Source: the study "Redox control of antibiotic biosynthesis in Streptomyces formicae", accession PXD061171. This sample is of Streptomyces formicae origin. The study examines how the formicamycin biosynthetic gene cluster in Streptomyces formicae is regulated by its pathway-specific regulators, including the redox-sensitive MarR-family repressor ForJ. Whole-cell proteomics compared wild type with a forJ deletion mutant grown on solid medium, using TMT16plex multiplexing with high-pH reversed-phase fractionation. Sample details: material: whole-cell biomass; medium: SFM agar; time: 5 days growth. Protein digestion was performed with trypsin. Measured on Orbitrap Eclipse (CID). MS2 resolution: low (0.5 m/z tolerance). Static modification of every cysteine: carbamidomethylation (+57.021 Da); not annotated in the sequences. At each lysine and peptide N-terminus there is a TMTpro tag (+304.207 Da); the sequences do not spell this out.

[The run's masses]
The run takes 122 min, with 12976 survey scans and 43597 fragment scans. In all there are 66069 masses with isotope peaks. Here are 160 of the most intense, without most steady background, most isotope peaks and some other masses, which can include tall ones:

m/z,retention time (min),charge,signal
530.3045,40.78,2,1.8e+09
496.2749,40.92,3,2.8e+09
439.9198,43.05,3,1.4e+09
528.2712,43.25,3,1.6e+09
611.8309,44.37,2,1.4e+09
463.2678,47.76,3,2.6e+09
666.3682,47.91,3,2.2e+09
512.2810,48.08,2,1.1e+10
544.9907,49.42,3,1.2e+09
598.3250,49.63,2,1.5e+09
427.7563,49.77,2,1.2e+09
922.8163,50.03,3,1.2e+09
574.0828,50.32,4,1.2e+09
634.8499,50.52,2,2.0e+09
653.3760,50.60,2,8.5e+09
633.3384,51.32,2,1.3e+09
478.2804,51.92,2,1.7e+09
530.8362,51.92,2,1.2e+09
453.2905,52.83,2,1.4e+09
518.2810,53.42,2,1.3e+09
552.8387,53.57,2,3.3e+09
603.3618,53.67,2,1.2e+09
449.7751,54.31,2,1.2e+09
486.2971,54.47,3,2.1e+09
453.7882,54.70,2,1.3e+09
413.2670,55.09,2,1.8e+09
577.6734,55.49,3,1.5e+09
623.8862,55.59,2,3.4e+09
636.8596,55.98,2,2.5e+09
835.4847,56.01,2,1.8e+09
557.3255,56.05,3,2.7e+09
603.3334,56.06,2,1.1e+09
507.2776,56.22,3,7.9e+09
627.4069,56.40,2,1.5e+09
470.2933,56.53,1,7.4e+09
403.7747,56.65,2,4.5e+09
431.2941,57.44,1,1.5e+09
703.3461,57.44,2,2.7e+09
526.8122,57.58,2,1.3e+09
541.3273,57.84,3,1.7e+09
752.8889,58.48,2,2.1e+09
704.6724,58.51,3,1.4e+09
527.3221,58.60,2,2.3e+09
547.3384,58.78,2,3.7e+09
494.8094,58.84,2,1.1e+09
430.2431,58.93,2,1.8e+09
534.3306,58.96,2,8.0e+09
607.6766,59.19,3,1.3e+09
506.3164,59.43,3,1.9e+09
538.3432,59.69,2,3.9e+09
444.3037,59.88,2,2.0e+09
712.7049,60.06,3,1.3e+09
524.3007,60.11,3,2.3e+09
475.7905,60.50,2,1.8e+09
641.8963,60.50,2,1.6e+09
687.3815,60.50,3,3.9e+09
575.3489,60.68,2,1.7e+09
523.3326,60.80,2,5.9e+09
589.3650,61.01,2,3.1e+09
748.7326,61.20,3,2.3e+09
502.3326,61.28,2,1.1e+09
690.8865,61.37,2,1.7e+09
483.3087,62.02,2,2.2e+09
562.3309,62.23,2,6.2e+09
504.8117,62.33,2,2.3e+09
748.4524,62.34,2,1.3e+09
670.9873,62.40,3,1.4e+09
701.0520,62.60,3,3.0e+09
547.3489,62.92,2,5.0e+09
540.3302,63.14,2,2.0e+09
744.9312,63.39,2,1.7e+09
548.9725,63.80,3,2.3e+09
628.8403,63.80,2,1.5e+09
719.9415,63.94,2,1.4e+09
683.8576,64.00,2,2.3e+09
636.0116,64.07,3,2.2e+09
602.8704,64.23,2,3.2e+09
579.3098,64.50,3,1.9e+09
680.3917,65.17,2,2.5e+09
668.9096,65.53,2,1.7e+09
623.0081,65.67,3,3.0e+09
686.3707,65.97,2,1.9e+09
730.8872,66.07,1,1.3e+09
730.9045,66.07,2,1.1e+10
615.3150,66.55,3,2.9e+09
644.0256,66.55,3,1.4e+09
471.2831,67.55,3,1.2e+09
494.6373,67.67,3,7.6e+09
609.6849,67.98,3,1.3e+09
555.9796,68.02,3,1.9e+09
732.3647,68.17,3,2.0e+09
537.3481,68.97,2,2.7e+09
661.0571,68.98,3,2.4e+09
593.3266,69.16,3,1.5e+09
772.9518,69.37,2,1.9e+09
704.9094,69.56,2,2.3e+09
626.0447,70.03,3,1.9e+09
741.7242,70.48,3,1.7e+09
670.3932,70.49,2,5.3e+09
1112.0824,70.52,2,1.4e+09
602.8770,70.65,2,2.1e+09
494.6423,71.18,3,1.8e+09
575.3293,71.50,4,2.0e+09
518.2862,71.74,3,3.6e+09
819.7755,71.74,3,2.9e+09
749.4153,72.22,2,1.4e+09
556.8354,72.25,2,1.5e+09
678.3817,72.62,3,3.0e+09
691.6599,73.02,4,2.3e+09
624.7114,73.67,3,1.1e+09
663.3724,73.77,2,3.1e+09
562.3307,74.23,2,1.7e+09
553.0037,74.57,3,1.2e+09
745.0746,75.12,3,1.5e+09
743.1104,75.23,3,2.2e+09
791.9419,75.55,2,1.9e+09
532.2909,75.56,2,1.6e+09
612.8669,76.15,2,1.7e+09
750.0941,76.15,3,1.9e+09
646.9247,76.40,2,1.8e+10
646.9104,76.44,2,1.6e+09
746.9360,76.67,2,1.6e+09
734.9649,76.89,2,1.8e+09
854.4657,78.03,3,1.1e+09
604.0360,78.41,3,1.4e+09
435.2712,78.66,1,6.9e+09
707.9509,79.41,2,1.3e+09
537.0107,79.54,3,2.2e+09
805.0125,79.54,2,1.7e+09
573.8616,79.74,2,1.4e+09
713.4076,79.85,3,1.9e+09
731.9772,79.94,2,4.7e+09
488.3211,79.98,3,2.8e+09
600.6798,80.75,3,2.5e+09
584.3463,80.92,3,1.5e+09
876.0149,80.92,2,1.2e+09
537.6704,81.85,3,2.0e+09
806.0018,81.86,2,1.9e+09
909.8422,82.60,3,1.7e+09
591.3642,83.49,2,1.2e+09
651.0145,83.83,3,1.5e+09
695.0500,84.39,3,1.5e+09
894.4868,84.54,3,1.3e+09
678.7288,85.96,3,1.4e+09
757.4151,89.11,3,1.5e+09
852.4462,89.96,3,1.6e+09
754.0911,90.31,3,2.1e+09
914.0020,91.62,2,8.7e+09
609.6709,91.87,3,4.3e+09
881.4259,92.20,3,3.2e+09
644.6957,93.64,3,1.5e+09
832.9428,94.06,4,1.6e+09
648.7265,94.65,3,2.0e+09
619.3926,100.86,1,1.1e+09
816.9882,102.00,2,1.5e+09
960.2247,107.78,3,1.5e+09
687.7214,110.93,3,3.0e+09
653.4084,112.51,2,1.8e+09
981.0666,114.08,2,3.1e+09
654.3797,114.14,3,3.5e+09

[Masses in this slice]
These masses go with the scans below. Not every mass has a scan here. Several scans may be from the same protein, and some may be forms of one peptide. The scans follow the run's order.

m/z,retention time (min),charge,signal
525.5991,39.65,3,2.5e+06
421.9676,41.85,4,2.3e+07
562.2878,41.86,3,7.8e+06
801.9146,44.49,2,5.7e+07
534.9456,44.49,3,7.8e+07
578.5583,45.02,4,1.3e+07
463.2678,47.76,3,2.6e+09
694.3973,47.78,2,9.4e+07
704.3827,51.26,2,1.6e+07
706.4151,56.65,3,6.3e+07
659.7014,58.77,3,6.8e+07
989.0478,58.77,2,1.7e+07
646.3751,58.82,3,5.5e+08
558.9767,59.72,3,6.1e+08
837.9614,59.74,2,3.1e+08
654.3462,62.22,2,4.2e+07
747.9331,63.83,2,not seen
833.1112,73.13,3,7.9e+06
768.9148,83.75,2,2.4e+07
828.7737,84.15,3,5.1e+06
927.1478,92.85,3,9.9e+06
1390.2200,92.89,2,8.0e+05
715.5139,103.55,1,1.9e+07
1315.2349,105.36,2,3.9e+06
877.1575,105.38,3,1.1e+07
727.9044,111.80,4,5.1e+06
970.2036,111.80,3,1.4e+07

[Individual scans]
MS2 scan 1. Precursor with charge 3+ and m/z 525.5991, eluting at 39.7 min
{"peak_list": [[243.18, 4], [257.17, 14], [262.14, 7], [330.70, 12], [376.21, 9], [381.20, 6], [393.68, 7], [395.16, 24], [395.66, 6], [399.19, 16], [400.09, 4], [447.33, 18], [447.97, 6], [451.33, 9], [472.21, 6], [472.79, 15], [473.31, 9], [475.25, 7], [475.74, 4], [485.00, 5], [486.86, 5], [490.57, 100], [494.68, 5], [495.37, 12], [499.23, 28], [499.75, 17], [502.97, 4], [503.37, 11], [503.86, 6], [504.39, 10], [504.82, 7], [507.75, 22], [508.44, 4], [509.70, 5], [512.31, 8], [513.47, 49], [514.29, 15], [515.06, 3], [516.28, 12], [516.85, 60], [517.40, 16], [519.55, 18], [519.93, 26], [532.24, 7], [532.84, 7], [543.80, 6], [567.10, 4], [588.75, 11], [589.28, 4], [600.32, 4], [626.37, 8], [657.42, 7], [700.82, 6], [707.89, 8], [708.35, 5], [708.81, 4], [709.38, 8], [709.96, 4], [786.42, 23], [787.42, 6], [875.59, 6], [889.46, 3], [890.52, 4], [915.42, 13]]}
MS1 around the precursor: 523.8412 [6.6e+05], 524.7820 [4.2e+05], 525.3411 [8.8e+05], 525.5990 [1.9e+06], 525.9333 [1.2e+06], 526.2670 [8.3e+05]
Annotation:
262.14,y2 +SR
399.19,y3 +H
512.31,y4 +I
626.37,y5 +N
786.42,y6 +C
393.68,y6 2+
915.42,y7 +E
600.32,y9 2+ +HF
376.21,b1 +A
513.47,b2 +H
330.70,b3 2+ +F
475.25,b5 2+ +EC
588.75,b7 2+ +NI
657.42,b8 2+ +H
700.82,b9 2+ +S
381.20,y3-H2O
495.37,b2-H2O or y4-NH3
519.93,parent-H2O 3+
400.09,y3 isotope
514.29,b2 isotope
787.42,y6 isotope
Possible peptides:
#1 AHFECNIHSR (99%)
Protein: Geranyl diphosphate 2-C-methyltransferase (KY5_0685, A0A291Q2F3)

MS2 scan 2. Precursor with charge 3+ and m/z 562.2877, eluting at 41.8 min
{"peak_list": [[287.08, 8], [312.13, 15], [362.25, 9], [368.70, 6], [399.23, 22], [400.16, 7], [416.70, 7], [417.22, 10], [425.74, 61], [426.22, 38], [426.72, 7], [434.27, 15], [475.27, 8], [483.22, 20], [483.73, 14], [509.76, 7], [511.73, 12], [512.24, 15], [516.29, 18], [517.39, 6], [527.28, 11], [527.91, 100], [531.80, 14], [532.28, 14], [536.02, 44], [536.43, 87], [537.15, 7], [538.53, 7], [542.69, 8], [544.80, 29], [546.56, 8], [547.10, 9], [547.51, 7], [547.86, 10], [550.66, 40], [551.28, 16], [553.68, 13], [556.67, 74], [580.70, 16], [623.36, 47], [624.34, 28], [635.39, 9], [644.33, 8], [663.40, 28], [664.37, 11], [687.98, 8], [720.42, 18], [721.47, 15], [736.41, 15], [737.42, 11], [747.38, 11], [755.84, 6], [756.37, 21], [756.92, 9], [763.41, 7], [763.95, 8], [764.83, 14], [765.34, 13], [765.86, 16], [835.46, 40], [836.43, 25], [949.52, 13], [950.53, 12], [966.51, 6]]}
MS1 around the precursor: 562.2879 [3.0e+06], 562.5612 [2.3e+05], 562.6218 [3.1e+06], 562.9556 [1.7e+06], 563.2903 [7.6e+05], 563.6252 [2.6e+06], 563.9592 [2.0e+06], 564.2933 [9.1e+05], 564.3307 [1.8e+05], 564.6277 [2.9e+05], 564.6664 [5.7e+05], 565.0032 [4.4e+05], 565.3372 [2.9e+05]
Annotation:
399.23,y3 +SHR
536.43,y4 +H
623.36,y5 +S
736.41,y6 +I
368.70,y6 2+
425.74,y7 2+ +N
483.22,y8 2+ +N(+0.98)
512.24,y9 2+ +G
362.25,b1 +G
516.29,b3 +PG
663.40,b4 +F
720.42,b5 +G
835.46,b6 +N(+0.98)
949.52,b7 +N
475.27,b7 2+
531.80,b8 2+ +I
756.37,b12 2+
416.70,y7-H2O 2+
312.13,y2 or y5 2+
556.67,parent-H2O 3+
400.16,y3 isotope
517.39,b3 isotope
664.37,b4 isotope
836.43,b6 isotope
Possible peptides:
#1 GPGFGN(+0.98)NISHSHR (95%)
Protein: Large ribosomal subunit protein bL28 (rpmB, A0A291QH45)

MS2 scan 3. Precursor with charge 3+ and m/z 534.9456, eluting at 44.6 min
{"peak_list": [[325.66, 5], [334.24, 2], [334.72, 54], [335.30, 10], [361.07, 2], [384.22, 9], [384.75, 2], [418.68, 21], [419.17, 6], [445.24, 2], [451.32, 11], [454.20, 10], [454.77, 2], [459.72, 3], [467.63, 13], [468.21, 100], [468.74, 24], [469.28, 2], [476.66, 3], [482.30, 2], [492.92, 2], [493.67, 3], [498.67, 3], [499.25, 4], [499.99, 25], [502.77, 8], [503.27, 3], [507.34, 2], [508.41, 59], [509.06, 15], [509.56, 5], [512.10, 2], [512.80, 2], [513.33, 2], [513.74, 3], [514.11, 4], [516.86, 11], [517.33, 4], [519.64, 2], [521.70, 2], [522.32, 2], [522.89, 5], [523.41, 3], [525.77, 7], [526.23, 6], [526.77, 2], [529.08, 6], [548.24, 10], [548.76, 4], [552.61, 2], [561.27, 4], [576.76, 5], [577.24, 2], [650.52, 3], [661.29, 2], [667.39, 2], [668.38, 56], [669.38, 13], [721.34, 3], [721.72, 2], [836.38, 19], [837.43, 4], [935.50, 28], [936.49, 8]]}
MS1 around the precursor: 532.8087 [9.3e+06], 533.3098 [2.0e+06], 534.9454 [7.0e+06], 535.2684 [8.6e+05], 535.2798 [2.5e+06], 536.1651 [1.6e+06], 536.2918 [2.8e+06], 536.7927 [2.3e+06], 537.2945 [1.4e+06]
Annotation:
451.32,y1 +K
508.41,y2 +G
668.38,y3 +C
334.72,y3 2+
384.22,y4 2+ +V
561.27,b3 +AAN
721.34,b4 +C
836.38,b5 +D
418.68,b5 2+
935.50,b6 +V
468.21,b6 2+
548.24,b7 2+ +C
576.76,b8 2+ +G
669.38,y3 isotope
837.43,b5 isotope
936.49,b6 isotope
Possible peptides:
#1 AANCDVCGK (99%)
Protein: Large ribosomal subunit protein bL28 (rpmB, A0A291QH45)

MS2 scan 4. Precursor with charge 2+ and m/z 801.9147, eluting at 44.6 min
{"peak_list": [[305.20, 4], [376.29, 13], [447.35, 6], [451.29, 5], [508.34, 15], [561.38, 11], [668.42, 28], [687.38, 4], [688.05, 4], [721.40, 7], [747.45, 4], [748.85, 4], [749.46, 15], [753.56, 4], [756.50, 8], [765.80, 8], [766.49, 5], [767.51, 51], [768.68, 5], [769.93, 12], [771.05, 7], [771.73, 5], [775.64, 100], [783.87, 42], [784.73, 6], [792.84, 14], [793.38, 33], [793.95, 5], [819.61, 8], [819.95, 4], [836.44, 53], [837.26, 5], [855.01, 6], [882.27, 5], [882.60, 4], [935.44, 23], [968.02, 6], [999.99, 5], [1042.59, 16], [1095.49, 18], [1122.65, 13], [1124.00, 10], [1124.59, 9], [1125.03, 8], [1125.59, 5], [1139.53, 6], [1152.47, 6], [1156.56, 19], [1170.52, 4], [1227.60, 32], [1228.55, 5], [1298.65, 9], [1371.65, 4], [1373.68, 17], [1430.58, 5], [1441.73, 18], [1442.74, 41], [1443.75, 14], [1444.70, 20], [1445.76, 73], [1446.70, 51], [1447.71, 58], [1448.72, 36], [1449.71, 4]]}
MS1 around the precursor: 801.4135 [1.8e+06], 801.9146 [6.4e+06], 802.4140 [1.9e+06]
Same neutral mass as scan 3, in a different charge state and at about the same time. Recurring here: scan 3's b3, b4, b5, b6, y1, y2 and y3.
Annotation:
451.29,y1 +K
508.34,y2 +G
668.42,y3 +C
767.51,y4 +V
882.60,y5 +D
1042.59,y6 +C
1156.56,y7 +N
1227.60,y8 +A
376.29,b1 +A
447.35,b2 +A
561.38,b3 +N
721.40,b4 +C
836.44,b5 +D
935.44,b6 +V
1095.49,b7 +C
1152.47,b8 +G
749.46,y4-H2O
1139.53,y7-NH3
1124.59,a8
793.38,parent-H2O 2+
768.68,y4 isotope
837.26,b5 isotope
1228.55,y8 isotope
Possible peptides:
#1 AANCDVCGK (99%)
Protein: Large ribosomal subunit protein bL28 (rpmB, A0A291QH45)

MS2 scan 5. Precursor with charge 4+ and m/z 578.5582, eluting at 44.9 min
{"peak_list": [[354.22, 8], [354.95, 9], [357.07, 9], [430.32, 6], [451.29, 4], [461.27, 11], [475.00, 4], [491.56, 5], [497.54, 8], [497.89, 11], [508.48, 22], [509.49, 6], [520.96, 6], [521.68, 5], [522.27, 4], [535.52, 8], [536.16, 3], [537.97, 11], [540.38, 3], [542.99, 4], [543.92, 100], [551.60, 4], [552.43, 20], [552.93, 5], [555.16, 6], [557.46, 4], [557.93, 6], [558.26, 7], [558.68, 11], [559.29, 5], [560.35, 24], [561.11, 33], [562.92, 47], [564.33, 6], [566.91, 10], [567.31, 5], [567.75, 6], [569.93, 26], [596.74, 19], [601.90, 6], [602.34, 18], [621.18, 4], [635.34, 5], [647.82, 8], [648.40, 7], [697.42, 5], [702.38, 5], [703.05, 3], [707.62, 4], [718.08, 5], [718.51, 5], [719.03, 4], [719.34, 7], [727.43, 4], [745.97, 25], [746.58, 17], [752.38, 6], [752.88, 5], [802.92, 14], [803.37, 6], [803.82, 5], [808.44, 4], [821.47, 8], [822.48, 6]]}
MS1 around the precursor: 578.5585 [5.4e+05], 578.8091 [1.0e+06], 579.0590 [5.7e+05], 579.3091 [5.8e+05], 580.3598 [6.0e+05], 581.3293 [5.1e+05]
Annotation:
451.29,y1 +K
508.48,y2 +G
808.44,y6
745.97,y12 2+
497.89,y12 3+
802.92,y13 2+ +N
461.27,b2 +GV
560.35,b3 +V
821.47,b5 +M(+15.99)N
566.91,b8 2+ +PVD
509.49,y2 isotope
Possible peptides:
#1 GVVM(+15.99)NPVDHPHGGGEGK (99%)
Protein: Large ribosomal subunit protein uL2 (rplB, A0A291QE81)

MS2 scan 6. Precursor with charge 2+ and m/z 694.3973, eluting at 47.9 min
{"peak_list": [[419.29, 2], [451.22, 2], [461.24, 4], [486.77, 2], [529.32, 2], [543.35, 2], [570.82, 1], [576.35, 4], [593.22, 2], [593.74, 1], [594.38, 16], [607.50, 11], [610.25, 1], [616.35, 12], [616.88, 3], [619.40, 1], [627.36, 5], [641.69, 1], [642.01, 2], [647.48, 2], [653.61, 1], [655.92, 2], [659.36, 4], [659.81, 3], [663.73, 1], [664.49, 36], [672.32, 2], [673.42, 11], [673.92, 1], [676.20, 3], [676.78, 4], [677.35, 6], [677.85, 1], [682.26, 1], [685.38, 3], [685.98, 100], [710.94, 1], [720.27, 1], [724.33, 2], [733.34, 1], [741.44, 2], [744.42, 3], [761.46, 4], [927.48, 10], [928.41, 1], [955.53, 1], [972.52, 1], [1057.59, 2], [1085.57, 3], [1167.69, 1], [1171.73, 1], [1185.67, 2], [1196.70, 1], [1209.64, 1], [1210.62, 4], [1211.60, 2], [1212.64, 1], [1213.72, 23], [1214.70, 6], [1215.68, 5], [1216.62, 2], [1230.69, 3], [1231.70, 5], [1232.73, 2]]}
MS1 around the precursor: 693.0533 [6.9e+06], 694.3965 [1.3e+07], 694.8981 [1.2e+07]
Annotation:
627.36,y5
741.44,y6 +N
927.48,y7 +W
461.24,b1 +R
647.48,b2 +W
761.46,b3 +N
1085.57,b6 +PNI
543.35,b6 2+
1213.72,b7 +Q
607.50,b7 2+
744.42,b3-NH3
1185.67,a7
685.38,parent-H2O 2+
928.41,y7 isotope
1214.70,b7 isotope
Possible peptides:
#1 RWNPNIQR (98%)
Protein: Large ribosomal subunit protein bL28 (rpmB, A0A291QH45)

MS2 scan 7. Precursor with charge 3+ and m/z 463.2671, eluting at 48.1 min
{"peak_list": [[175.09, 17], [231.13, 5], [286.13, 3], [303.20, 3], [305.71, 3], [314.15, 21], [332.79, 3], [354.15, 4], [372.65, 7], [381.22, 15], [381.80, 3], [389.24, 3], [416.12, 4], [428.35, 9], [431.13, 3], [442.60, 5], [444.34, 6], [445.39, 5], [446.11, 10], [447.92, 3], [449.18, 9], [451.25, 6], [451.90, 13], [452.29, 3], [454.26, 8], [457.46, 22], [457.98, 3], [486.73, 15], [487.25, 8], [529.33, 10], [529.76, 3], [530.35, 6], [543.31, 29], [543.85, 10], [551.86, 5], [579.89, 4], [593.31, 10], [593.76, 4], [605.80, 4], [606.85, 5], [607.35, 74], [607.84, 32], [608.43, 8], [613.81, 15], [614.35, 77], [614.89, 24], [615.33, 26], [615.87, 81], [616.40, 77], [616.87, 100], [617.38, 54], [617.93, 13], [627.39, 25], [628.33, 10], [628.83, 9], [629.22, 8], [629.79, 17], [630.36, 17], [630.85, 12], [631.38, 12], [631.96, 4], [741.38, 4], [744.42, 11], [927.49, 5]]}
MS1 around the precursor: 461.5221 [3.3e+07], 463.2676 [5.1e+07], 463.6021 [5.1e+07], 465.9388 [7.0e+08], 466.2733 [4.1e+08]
The same neutral mass as scan 6, in a different charge state and at about the same time. Recurring here: that scan's b6 2+, b7 2+, y5, y6 and y7.
Annotation:
175.09,y1 +R
303.20,y2 +Q
416.12,y3 +I
627.39,y5 +PN
314.15,y5 2+
741.38,y6 +N
927.49,y7 +W
381.22,b3 2+ +RWN
486.73,b5 2+ +PN
543.31,b6 2+ +I
607.35,b7 2+ +Q
286.13,y2-NH3
630.36,b2-NH3
744.42,b3-NH3
457.46,parent-H2O 3+
628.33,y5 isotope
Possible peptides:
#1 RWNPNIQR (99%)
Protein: Large ribosomal subunit protein bL28 (rpmB, A0A291QH45)

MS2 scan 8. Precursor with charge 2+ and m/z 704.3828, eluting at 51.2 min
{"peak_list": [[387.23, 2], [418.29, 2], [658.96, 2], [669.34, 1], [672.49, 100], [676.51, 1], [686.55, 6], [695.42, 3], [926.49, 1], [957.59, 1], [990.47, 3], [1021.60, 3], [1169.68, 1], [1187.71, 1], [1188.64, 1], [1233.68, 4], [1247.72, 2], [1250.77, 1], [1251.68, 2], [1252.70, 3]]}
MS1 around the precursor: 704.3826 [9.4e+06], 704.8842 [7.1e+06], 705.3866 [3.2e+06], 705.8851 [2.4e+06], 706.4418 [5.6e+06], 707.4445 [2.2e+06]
Annotation:
387.23,y3 +PDR
990.47,y10
418.29,b1 +L
1021.60,b8
1233.68,b10 +PD
695.42,parent-H2O 2+
Possible peptides:
#1 LGAM(+15.99)ASAVPDR (75%)
#2 IGAM(+15.99)ASAVPDR (15%)
Mass alone cannot separate the I and L versions.
Protein: Peptidase C39-like domain-containing protein (KY5_1182c, A0A291Q361)

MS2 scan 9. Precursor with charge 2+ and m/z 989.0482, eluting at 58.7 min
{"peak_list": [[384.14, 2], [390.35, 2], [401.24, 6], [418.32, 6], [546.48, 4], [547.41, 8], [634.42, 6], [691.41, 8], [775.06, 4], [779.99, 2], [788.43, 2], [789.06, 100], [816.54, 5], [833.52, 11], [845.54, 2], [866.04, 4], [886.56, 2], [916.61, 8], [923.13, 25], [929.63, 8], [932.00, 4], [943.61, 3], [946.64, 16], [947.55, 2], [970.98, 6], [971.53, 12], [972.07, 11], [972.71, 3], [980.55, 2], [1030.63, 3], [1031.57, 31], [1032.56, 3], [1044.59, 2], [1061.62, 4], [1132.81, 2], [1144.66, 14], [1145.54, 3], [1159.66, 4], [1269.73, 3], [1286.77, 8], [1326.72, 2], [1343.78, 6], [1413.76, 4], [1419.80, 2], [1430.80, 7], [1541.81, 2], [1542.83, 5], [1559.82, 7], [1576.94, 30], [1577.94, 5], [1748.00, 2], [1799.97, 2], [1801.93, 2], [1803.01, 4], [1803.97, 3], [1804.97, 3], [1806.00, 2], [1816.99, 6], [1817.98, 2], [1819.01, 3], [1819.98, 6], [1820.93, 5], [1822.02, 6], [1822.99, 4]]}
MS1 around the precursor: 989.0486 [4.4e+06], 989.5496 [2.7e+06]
Annotation:
401.24,y4
833.52,y5 +K
946.64,y6 +I
1061.62,y7 +D
1286.77,y10 +PGA
1343.78,y11 +G
1430.80,y12 +S
1559.82,y13 +E
418.32,b1 +I
547.41,b2 +E
634.42,b3 +S
691.41,b4 +G
788.43,b5 +P
845.54,b6 +G
916.61,b7 +A
1031.57,b8 +D
1144.66,b9 +I
1576.94,b10 +K
789.06,b10 2+
923.13,b13 2+ +PGN
384.14,y4-NH3
816.54,y5-NH3
929.63,y6-NH3
1044.59,y7-NH3
1269.73,y10-NH3
1326.72,y11-NH3
1413.76,y12-NH3
1541.81,y13-H2O
1542.83,y13-NH3
390.35,a1
1816.99,a13
947.55,y6 isotope
1032.56,b8 isotope
1145.54,b9 isotope
1577.94,b10 isotope
Possible peptides:
#1 IESGPGADIKPGNN (99%)
Protein: Large ribosomal subunit protein uL2 (rplB, A0A291QE81)

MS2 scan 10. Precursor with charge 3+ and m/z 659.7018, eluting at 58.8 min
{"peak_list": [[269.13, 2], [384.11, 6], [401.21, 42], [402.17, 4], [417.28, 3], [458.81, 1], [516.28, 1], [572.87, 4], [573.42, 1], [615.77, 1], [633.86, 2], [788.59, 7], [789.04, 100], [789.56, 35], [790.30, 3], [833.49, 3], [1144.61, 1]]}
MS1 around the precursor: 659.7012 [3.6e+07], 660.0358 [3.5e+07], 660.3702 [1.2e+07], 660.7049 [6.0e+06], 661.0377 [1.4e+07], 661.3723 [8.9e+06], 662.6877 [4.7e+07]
Same neutral mass as scan 9, at another charge and at about the same time. Recurring here: that scan's b5, b9, b10 2+, y4 and y5.
Annotation:
401.21,y4
833.49,y5 +K
417.28,y5 2+
788.59,b5
1144.61,b9
572.87,b9 2+
789.04,b10 2+ +K
384.11,y4-NH3
402.17,y4 isotope
Possible peptides:
#1 IESGPGADIKPGNN (60%)
#2 another sequence or form (40%)
Protein: Large ribosomal subunit protein uL2 (rplB, A0A291QE81), if the peptide is right

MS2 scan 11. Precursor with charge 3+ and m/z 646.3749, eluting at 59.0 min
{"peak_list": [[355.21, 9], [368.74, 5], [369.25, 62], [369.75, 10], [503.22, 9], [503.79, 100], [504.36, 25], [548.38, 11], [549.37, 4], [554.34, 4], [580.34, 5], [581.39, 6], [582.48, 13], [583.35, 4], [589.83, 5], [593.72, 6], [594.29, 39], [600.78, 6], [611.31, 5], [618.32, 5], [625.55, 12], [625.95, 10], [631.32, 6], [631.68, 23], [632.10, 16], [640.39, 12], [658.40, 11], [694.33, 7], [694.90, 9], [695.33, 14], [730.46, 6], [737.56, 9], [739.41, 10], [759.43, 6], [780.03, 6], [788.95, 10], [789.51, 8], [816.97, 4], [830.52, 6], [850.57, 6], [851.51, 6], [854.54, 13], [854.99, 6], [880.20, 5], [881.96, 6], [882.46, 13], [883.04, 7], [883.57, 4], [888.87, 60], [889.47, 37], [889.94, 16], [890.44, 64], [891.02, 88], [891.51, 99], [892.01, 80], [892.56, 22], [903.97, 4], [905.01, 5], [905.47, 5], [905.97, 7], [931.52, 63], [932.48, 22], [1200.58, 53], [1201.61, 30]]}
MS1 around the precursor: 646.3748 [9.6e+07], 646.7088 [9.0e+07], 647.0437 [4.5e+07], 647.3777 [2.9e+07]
Annotation:
658.40,y5
759.43,y6 +T
830.52,y7 +A
931.52,y8 +T
1200.58,y11 +PGD
600.78,y11 2+
737.56,b1 +K
369.25,b1 2+
891.51,b3 +PG
503.79,b4 2+ +D
554.34,b5 2+ +T
589.83,b6 2+ +A
739.41,b9 2+ +TPT
788.95,b10 2+ +V
882.46,b11 2+ +W
730.46,b9-H2O 2+
780.03,b10-H2O 2+
932.48,y8 isotope
1201.61,y11 isotope
Possible peptides:
#1 KPGDTATPTVWR (99%)
Protein: Peptidase C39-like domain-containing protein (KY5_1182c, A0A291Q361)

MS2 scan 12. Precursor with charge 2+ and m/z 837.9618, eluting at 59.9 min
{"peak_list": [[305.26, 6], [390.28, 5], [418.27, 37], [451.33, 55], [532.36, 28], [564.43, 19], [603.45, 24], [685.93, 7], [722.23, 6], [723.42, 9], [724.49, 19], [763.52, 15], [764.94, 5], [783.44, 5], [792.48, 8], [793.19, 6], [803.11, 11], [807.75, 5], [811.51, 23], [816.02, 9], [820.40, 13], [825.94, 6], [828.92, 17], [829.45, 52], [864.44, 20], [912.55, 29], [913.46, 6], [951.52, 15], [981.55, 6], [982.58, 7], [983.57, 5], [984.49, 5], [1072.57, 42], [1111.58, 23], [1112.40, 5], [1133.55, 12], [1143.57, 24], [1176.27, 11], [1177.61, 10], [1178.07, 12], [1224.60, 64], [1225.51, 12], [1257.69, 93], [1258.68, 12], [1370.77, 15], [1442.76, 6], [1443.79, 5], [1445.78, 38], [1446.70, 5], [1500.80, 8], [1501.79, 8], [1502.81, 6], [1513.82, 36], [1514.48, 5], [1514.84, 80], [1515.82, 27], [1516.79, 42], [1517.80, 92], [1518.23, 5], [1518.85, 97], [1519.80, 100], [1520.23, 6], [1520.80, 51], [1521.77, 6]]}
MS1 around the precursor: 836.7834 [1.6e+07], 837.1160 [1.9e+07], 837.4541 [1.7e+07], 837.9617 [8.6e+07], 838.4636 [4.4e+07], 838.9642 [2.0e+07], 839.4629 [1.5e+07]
Annotation:
451.33,y1 +K
564.43,y2 +I
724.49,y3 +C
811.51,y4 +S
912.55,y5 +T
1072.57,y6 +C
1143.57,y7 +A
1257.69,y8 +N
418.27,b1 +L
532.36,b2 +N
603.45,b3 +A
763.52,b4 +C
864.44,b5 +T
951.52,b6 +S
1111.58,b7 +C
1224.60,b8 +I
390.28,a1
829.45,parent-H2O 2+
913.46,y5 isotope
1112.40,b7 isotope
1225.51,b8 isotope
1258.68,y8 isotope
Possible peptides:
#1 LNACTSCIK (99%)
Protein: Large ribosomal subunit protein bL28 (rpmB, A0A291QH45)

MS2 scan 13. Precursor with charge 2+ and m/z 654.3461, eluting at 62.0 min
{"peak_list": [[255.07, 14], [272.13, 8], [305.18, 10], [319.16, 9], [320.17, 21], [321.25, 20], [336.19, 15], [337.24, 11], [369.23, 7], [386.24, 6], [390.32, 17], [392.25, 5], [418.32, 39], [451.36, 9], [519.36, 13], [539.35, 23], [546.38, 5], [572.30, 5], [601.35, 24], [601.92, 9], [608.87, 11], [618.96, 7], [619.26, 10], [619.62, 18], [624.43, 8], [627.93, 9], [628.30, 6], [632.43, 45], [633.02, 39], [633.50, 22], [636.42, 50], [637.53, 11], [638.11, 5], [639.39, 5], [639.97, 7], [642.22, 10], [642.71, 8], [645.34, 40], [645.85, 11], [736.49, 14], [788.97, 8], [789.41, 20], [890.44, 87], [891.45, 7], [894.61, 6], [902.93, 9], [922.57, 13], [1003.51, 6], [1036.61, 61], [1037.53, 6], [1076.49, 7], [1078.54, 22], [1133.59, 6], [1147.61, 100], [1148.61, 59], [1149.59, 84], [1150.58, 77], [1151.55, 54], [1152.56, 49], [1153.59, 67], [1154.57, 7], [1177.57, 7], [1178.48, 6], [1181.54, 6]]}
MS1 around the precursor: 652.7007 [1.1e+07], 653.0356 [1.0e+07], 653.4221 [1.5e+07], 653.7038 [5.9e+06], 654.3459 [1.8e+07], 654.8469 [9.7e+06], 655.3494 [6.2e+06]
Annotation:
272.13,y2 +PR
386.24,y3 +N
572.30,y4 +W
789.41,y6 +GC
890.44,y7 +T
418.32,b1 +I
519.36,b2 +T
736.49,b4 +GC
922.57,b5 +W
1036.61,b6 +N
1133.59,b7 +P
369.23,y3-NH3
390.32,a1
894.61,a5
645.34,parent-H2O 2+
891.45,y7 isotope
1037.53,b6 isotope
Possible peptides:
#1 ITGCWNPR (99%)
Protein: Geranyl diphosphate 2-C-methyltransferase (KY5_0685, A0A291Q2F3)

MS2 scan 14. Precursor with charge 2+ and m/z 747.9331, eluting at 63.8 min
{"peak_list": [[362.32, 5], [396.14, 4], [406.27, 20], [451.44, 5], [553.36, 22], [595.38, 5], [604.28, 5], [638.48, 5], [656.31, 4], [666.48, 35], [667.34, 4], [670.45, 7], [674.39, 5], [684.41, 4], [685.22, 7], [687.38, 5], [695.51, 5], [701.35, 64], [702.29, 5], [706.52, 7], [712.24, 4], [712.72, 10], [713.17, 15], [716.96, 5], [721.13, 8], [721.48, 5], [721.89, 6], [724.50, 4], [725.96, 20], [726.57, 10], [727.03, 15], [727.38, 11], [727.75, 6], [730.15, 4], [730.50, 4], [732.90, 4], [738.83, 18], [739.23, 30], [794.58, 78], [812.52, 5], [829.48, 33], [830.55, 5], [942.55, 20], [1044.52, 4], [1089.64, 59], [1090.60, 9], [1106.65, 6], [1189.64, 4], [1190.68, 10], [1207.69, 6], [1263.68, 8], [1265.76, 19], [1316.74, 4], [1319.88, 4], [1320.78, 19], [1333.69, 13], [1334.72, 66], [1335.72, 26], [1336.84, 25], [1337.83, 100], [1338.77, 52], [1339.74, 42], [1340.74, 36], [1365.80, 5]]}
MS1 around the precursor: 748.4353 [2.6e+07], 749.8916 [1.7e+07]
Annotation:
604.28,y5
701.35,y6 +P
829.48,y7 +Q
942.55,y8 +I
1089.64,y9 +F
406.27,b1 +T
553.36,b2 +F
666.48,b3 +I
794.58,b4 +Q
1106.65,b7 +PSQ
1207.69,b8 +T
1320.78,b9 +I
684.41,y6-NH3
812.52,y7-NH3
1189.64,b8-H2O
1190.68,b8-NH3
638.48,a3
739.23,parent-H2O 2+
667.34,b3 isotope
702.29,y6 isotope
830.55,y7 isotope
1090.60,y9 isotope
Possible peptides:
#1 TFIQPSQTIR (99%)
Protein: Amidophosphoribosyltransferase (purF, A0A291QBS5)

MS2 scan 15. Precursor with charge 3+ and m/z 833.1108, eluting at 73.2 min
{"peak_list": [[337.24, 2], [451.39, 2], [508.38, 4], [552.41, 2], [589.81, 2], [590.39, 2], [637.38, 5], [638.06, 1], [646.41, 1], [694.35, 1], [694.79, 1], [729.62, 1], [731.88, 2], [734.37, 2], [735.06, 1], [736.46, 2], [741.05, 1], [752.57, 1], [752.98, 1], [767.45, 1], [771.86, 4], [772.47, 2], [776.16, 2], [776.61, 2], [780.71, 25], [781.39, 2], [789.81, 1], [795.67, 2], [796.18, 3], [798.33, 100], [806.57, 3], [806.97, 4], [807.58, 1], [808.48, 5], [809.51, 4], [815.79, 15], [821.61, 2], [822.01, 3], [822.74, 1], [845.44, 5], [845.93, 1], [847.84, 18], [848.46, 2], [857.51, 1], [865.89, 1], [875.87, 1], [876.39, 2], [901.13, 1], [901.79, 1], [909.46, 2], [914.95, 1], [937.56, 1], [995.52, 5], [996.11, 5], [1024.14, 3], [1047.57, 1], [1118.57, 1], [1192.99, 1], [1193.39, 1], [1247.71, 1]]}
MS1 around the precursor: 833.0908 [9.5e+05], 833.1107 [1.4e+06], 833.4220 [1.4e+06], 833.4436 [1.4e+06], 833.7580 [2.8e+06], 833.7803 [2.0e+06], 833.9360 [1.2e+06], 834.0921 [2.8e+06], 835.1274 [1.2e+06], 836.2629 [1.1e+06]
Annotation:
451.39,y1 +K
508.38,y2 +G
808.48,y4 +NW
845.44,b14 2+
995.52,b16 2+ +NW
1024.14,b17 2+ +G
Possible peptides:
#1 ATIGEVGN(+0.98)AEQSNINWGK (85%)
#2 another sequence or form (15%)
Protein: Large ribosomal subunit protein uL2 (rplB, A0A291QE81)

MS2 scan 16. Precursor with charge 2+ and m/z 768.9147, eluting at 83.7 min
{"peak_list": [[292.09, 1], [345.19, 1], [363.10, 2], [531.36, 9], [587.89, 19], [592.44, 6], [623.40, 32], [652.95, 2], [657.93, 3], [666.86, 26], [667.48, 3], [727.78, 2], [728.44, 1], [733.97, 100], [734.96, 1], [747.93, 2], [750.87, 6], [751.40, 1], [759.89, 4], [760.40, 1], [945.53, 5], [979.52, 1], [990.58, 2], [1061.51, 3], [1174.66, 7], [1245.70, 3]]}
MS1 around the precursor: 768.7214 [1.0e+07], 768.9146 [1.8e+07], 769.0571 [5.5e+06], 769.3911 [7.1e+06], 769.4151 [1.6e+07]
Annotation:
292.09,y2 +SW
363.10,y3 +A
945.53,y9
592.44,b3 +STV
760.40,b5 +PA
990.58,b7 +TE
1061.51,b8 +A
1174.66,b9 +I
1245.70,b10 +A
345.19,y3-H2O
759.89,parent-H2O 2+
Possible peptides:
#1 STVPATEAIASW (90%)
Protein: Peptidase C39-like domain-containing protein (KY5_1182c, A0A291Q361)

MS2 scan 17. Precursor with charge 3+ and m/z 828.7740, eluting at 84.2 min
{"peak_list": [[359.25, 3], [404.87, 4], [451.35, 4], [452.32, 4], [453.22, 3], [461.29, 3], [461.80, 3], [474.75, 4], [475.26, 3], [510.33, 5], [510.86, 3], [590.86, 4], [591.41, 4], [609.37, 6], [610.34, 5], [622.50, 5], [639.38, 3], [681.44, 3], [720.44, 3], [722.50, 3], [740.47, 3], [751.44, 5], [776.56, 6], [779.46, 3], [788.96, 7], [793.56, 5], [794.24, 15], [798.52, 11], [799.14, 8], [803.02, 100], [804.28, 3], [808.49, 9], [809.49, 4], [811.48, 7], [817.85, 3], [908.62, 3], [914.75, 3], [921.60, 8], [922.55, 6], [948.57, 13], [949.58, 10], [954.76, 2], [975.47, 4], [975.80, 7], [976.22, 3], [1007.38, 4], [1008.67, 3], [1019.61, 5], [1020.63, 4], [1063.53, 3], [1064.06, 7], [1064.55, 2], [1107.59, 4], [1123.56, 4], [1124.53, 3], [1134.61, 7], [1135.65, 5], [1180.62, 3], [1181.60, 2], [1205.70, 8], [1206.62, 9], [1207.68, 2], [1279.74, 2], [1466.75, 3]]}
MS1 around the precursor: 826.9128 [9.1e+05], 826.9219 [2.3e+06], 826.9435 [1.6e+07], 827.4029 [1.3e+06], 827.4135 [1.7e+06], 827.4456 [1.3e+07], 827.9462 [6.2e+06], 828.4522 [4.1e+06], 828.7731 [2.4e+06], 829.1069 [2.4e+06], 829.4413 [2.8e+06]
Annotation:
359.25,y3 +SPR
609.37,y5 +HL
722.50,y6 +I
948.57,y8 +PE
1019.61,y9 +A
510.33,y9 2+
1134.61,y10 +D
1205.70,y11 +A
681.44,y13 2+ +GV
622.50,b3 +AFV
751.44,b4 +E
808.49,b5 +G
921.60,b6 +L
1008.67,b7 +S
1123.56,b8 +D
1180.62,b9 +G
1279.74,b10 +V
591.41,y5-H2O
809.49,b5 isotope
922.55,b6 isotope
949.58,y8 isotope
1020.63,y9 isotope
1124.53,b8 isotope
1135.65,y10 isotope
1181.60,b9 isotope
Possible peptides:
#1 AFVEGLSDGVADAPEIHLSPR (99%)
Protein: Pyrroline-5-carboxylate reductase (KY5_7478c, A0A291QLV3)

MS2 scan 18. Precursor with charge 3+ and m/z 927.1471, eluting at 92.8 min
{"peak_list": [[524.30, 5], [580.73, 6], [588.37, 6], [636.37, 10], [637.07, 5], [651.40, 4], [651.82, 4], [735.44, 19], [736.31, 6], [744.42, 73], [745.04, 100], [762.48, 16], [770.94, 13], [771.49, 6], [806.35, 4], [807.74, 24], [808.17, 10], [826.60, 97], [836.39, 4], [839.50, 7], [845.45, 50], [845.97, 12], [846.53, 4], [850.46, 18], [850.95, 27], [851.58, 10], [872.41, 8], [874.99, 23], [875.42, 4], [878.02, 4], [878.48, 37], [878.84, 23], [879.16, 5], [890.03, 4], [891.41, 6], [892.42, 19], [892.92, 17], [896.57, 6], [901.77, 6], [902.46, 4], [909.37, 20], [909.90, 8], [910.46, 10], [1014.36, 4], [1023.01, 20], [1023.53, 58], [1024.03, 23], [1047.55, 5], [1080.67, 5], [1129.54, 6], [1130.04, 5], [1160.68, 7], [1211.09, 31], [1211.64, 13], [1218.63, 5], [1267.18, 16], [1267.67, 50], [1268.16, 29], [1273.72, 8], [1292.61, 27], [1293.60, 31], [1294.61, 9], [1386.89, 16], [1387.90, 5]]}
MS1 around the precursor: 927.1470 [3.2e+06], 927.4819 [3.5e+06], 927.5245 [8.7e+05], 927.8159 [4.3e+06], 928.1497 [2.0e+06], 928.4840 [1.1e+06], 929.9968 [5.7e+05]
Annotation:
735.44,y6
836.39,y7 +T
1080.67,y9 +FP
1292.61,y11 +PD
651.40,b11 2+
744.42,b13 2+ +GE
850.95,b15 2+ +PD
1023.53,b18 2+ +FPT
1211.09,b21 2+ +PDY
1267.18,b22 2+ +I
839.50,b6-NH3
736.31,y6 isotope
Possible peptides:
#1 AAGRPVIGFGAGEPDFPTPDYIVE (90%)
Protein: Aminotransferase (KY5_4777c, A0A291QEE0)

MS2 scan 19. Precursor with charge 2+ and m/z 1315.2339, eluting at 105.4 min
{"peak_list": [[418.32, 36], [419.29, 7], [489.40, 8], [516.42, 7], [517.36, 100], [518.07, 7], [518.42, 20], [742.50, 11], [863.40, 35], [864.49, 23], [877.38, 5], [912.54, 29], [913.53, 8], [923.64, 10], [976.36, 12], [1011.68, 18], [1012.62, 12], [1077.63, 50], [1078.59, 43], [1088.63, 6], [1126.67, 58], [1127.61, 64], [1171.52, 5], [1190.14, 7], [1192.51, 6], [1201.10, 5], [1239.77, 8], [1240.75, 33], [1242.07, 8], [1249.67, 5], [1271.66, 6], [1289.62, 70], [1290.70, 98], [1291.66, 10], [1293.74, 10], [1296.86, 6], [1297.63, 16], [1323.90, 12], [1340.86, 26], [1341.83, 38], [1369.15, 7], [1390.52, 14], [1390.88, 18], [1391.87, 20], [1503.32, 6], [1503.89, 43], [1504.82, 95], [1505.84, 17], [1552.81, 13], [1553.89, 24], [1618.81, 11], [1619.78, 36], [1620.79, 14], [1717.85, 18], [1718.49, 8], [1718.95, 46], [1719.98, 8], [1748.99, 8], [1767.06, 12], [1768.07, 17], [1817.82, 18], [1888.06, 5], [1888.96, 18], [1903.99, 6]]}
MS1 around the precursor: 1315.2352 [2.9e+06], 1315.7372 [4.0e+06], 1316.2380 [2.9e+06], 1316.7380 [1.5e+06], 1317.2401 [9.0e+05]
Annotation:
863.40,y6
976.36,y7 +L
1077.63,y8 +T
1192.51,y9 +D
1289.62,y10 +P
1390.88,y11 +T
1503.89,y12 +L
1618.81,y13 +D
1717.85,y14 +V
1888.06,y16 +AV
418.32,b1 +L
517.36,b2 +V
742.50,b4 +PQ
912.54,b6 +AV
1011.68,b7 +V
1126.67,b8 +D
1239.77,b9 +L
1340.86,b10 +T
1552.81,b12 +PD
1767.06,b14 +TL
1271.66,y10-H2O
1323.90,b10-NH3
1748.99,b14-H2O
489.40,a2
419.29,b1 isotope
864.49,y6 isotope
913.53,b6 isotope
1012.62,b7 isotope
1078.59,y8 isotope
Possible peptides:
#1 LVPQAVVDLTPDTLPYWELR (99%)
Protein: Geranyl diphosphate 2-C-methyltransferase (KY5_0685, A0A291Q2F3)

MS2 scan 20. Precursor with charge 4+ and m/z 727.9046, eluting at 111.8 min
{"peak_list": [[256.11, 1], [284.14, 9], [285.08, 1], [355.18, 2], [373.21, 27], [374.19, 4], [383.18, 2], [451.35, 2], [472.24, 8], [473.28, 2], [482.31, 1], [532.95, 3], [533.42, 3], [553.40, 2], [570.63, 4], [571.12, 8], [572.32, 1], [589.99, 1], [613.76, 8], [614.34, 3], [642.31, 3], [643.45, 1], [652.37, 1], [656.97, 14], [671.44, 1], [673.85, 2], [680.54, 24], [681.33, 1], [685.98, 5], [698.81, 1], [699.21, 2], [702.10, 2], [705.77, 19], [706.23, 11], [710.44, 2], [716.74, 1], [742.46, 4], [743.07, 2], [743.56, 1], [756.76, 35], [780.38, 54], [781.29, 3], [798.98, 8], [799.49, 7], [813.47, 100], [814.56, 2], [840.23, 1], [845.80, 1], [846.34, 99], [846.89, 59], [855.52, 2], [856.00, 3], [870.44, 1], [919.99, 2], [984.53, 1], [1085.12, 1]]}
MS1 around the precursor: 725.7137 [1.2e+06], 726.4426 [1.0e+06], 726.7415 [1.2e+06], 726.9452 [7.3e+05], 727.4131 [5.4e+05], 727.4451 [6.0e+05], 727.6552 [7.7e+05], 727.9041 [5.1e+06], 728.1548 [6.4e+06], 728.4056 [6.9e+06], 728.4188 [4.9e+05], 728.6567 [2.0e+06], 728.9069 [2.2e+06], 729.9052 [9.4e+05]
Annotation:
373.21,y4
472.24,y5 +V
571.12,y6 +V
642.31,y7 +A
685.98,b10 2+
742.46,b11 2+ +L
798.98,b12 2+ +I
855.52,b13 2+ +L
919.99,b14 2+ +E
355.18,y4-H2O
846.34,b13-H2O 2+ or b21 3+
374.19,y4 isotope
473.28,y5 isotope
572.32,y6 isotope
643.45,y7 isotope
Possible peptides:
#1 RPQNSVELAALILEEAEVAVVPGEA (90%)
Protein: Aminotransferase (KY5_4777c, A0A291QEE0)

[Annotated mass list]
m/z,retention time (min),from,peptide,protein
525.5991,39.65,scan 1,AHFECNIHSR,Geranyl diphosphate 2-C-methyltransferase (A0A291Q2F3)
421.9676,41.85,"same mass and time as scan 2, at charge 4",GPGFGN(+0.98)NISHSHR,rpmB
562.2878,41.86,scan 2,GPGFGN(+0.98)NISHSHR,rpmB
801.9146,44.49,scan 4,AANCDVCGK,rpmB
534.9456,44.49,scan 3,AANCDVCGK,rpmB
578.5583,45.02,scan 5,GVVM(+15.99)NPVDHPHGGGEGK,rplB
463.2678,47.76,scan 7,RWNPNIQR,rpmB
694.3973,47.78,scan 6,RWNPNIQR,rpmB
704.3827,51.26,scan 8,LGAM(+15.99)ASAVPDR (I or L uncertain),Peptidase C39-like domain-containing protein (A0A291Q361)
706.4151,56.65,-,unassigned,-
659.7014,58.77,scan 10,IESGPGADIKPGNN (uncertain),"rplB, if the peptide is right"
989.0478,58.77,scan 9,IESGPGADIKPGNN,rplB
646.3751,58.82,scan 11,KPGDTATPTVWR,Peptidase C39-like domain-containing protein (A0A291Q361)
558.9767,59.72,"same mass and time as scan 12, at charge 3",LNACTSCIK,rpmB
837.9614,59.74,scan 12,LNACTSCIK,rpmB
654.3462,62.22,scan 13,ITGCWNPR,Geranyl diphosphate 2-C-methyltransferase (A0A291Q2F3)
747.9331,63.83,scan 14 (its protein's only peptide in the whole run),TFIQPSQTIR,purF (rests on one peptide)
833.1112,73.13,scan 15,ATIGEVGN(+0.98)AEQSNINWGK,rplB
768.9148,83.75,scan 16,STVPATEAIASW,Peptidase C39-like domain-containing protein (A0A291Q361)
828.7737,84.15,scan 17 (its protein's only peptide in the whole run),AFVEGLSDGVADAPEIHLSPR,Pyrroline-5-carboxylate reductase (A0A291QLV3) (rests on one peptide)
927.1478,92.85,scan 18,AAGRPVIGFGAGEPDFPTPDYIVE,Aminotransferase (A0A291QEE0)
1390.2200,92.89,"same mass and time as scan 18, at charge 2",AAGRPVIGFGAGEPDFPTPDYIVE,Aminotransferase (A0A291QEE0)
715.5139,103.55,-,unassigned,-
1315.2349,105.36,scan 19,LVPQAVVDLTPDTLPYWELR,Geranyl diphosphate 2-C-methyltransferase (A0A291Q2F3)
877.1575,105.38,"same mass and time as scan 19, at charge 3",LVPQAVVDLTPDTLPYWELR,Geranyl diphosphate 2-C-methyltransferase (A0A291Q2F3)
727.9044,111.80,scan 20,RPQNSVELAALILEEAEVAVVPGEA,Aminotransferase (A0A291QEE0)
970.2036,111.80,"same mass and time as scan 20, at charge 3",RPQNSVELAALILEEAEVAVVPGEA,Aminotransferase (A0A291QEE0)

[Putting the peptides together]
- Scans 1, 13 and 19: 3 peptides of Geranyl diphosphate 2-C-methyltransferase (KY5_0685, A0A291Q2F3). These scans cover residues 205-212, 225-234 and 246-265 of its 297 residues.
- Scans 2, 3, 4, 6, 7 and 12: 4 peptides of Large ribosomal subunit protein bL28 (rpmB, A0A291QH45). These scans cover residues 2-23, 28-35 and 47-55 of its 61 residues.
- Scans 5, 9 and 15: 3 peptides of Large ribosomal subunit protein uL2 (rplB, A0A291QE81). These scans cover residues 117-130, 191-208 and 223-239 of its 278 residues. Scan 10 may belong here too.
- Scans 8, 11 and 16: 3 peptides of Peptidase C39-like domain-containing protein (KY5_1182c, A0A291Q361). These scans cover residues 103-114 and 199-221 of its 449 residues.
- Scans 18 and 20: 2 peptides of Aminotransferase (KY5_4777c, A0A291QEE0). These scans cover residues 48-71 and 362-386 of its 420 residues.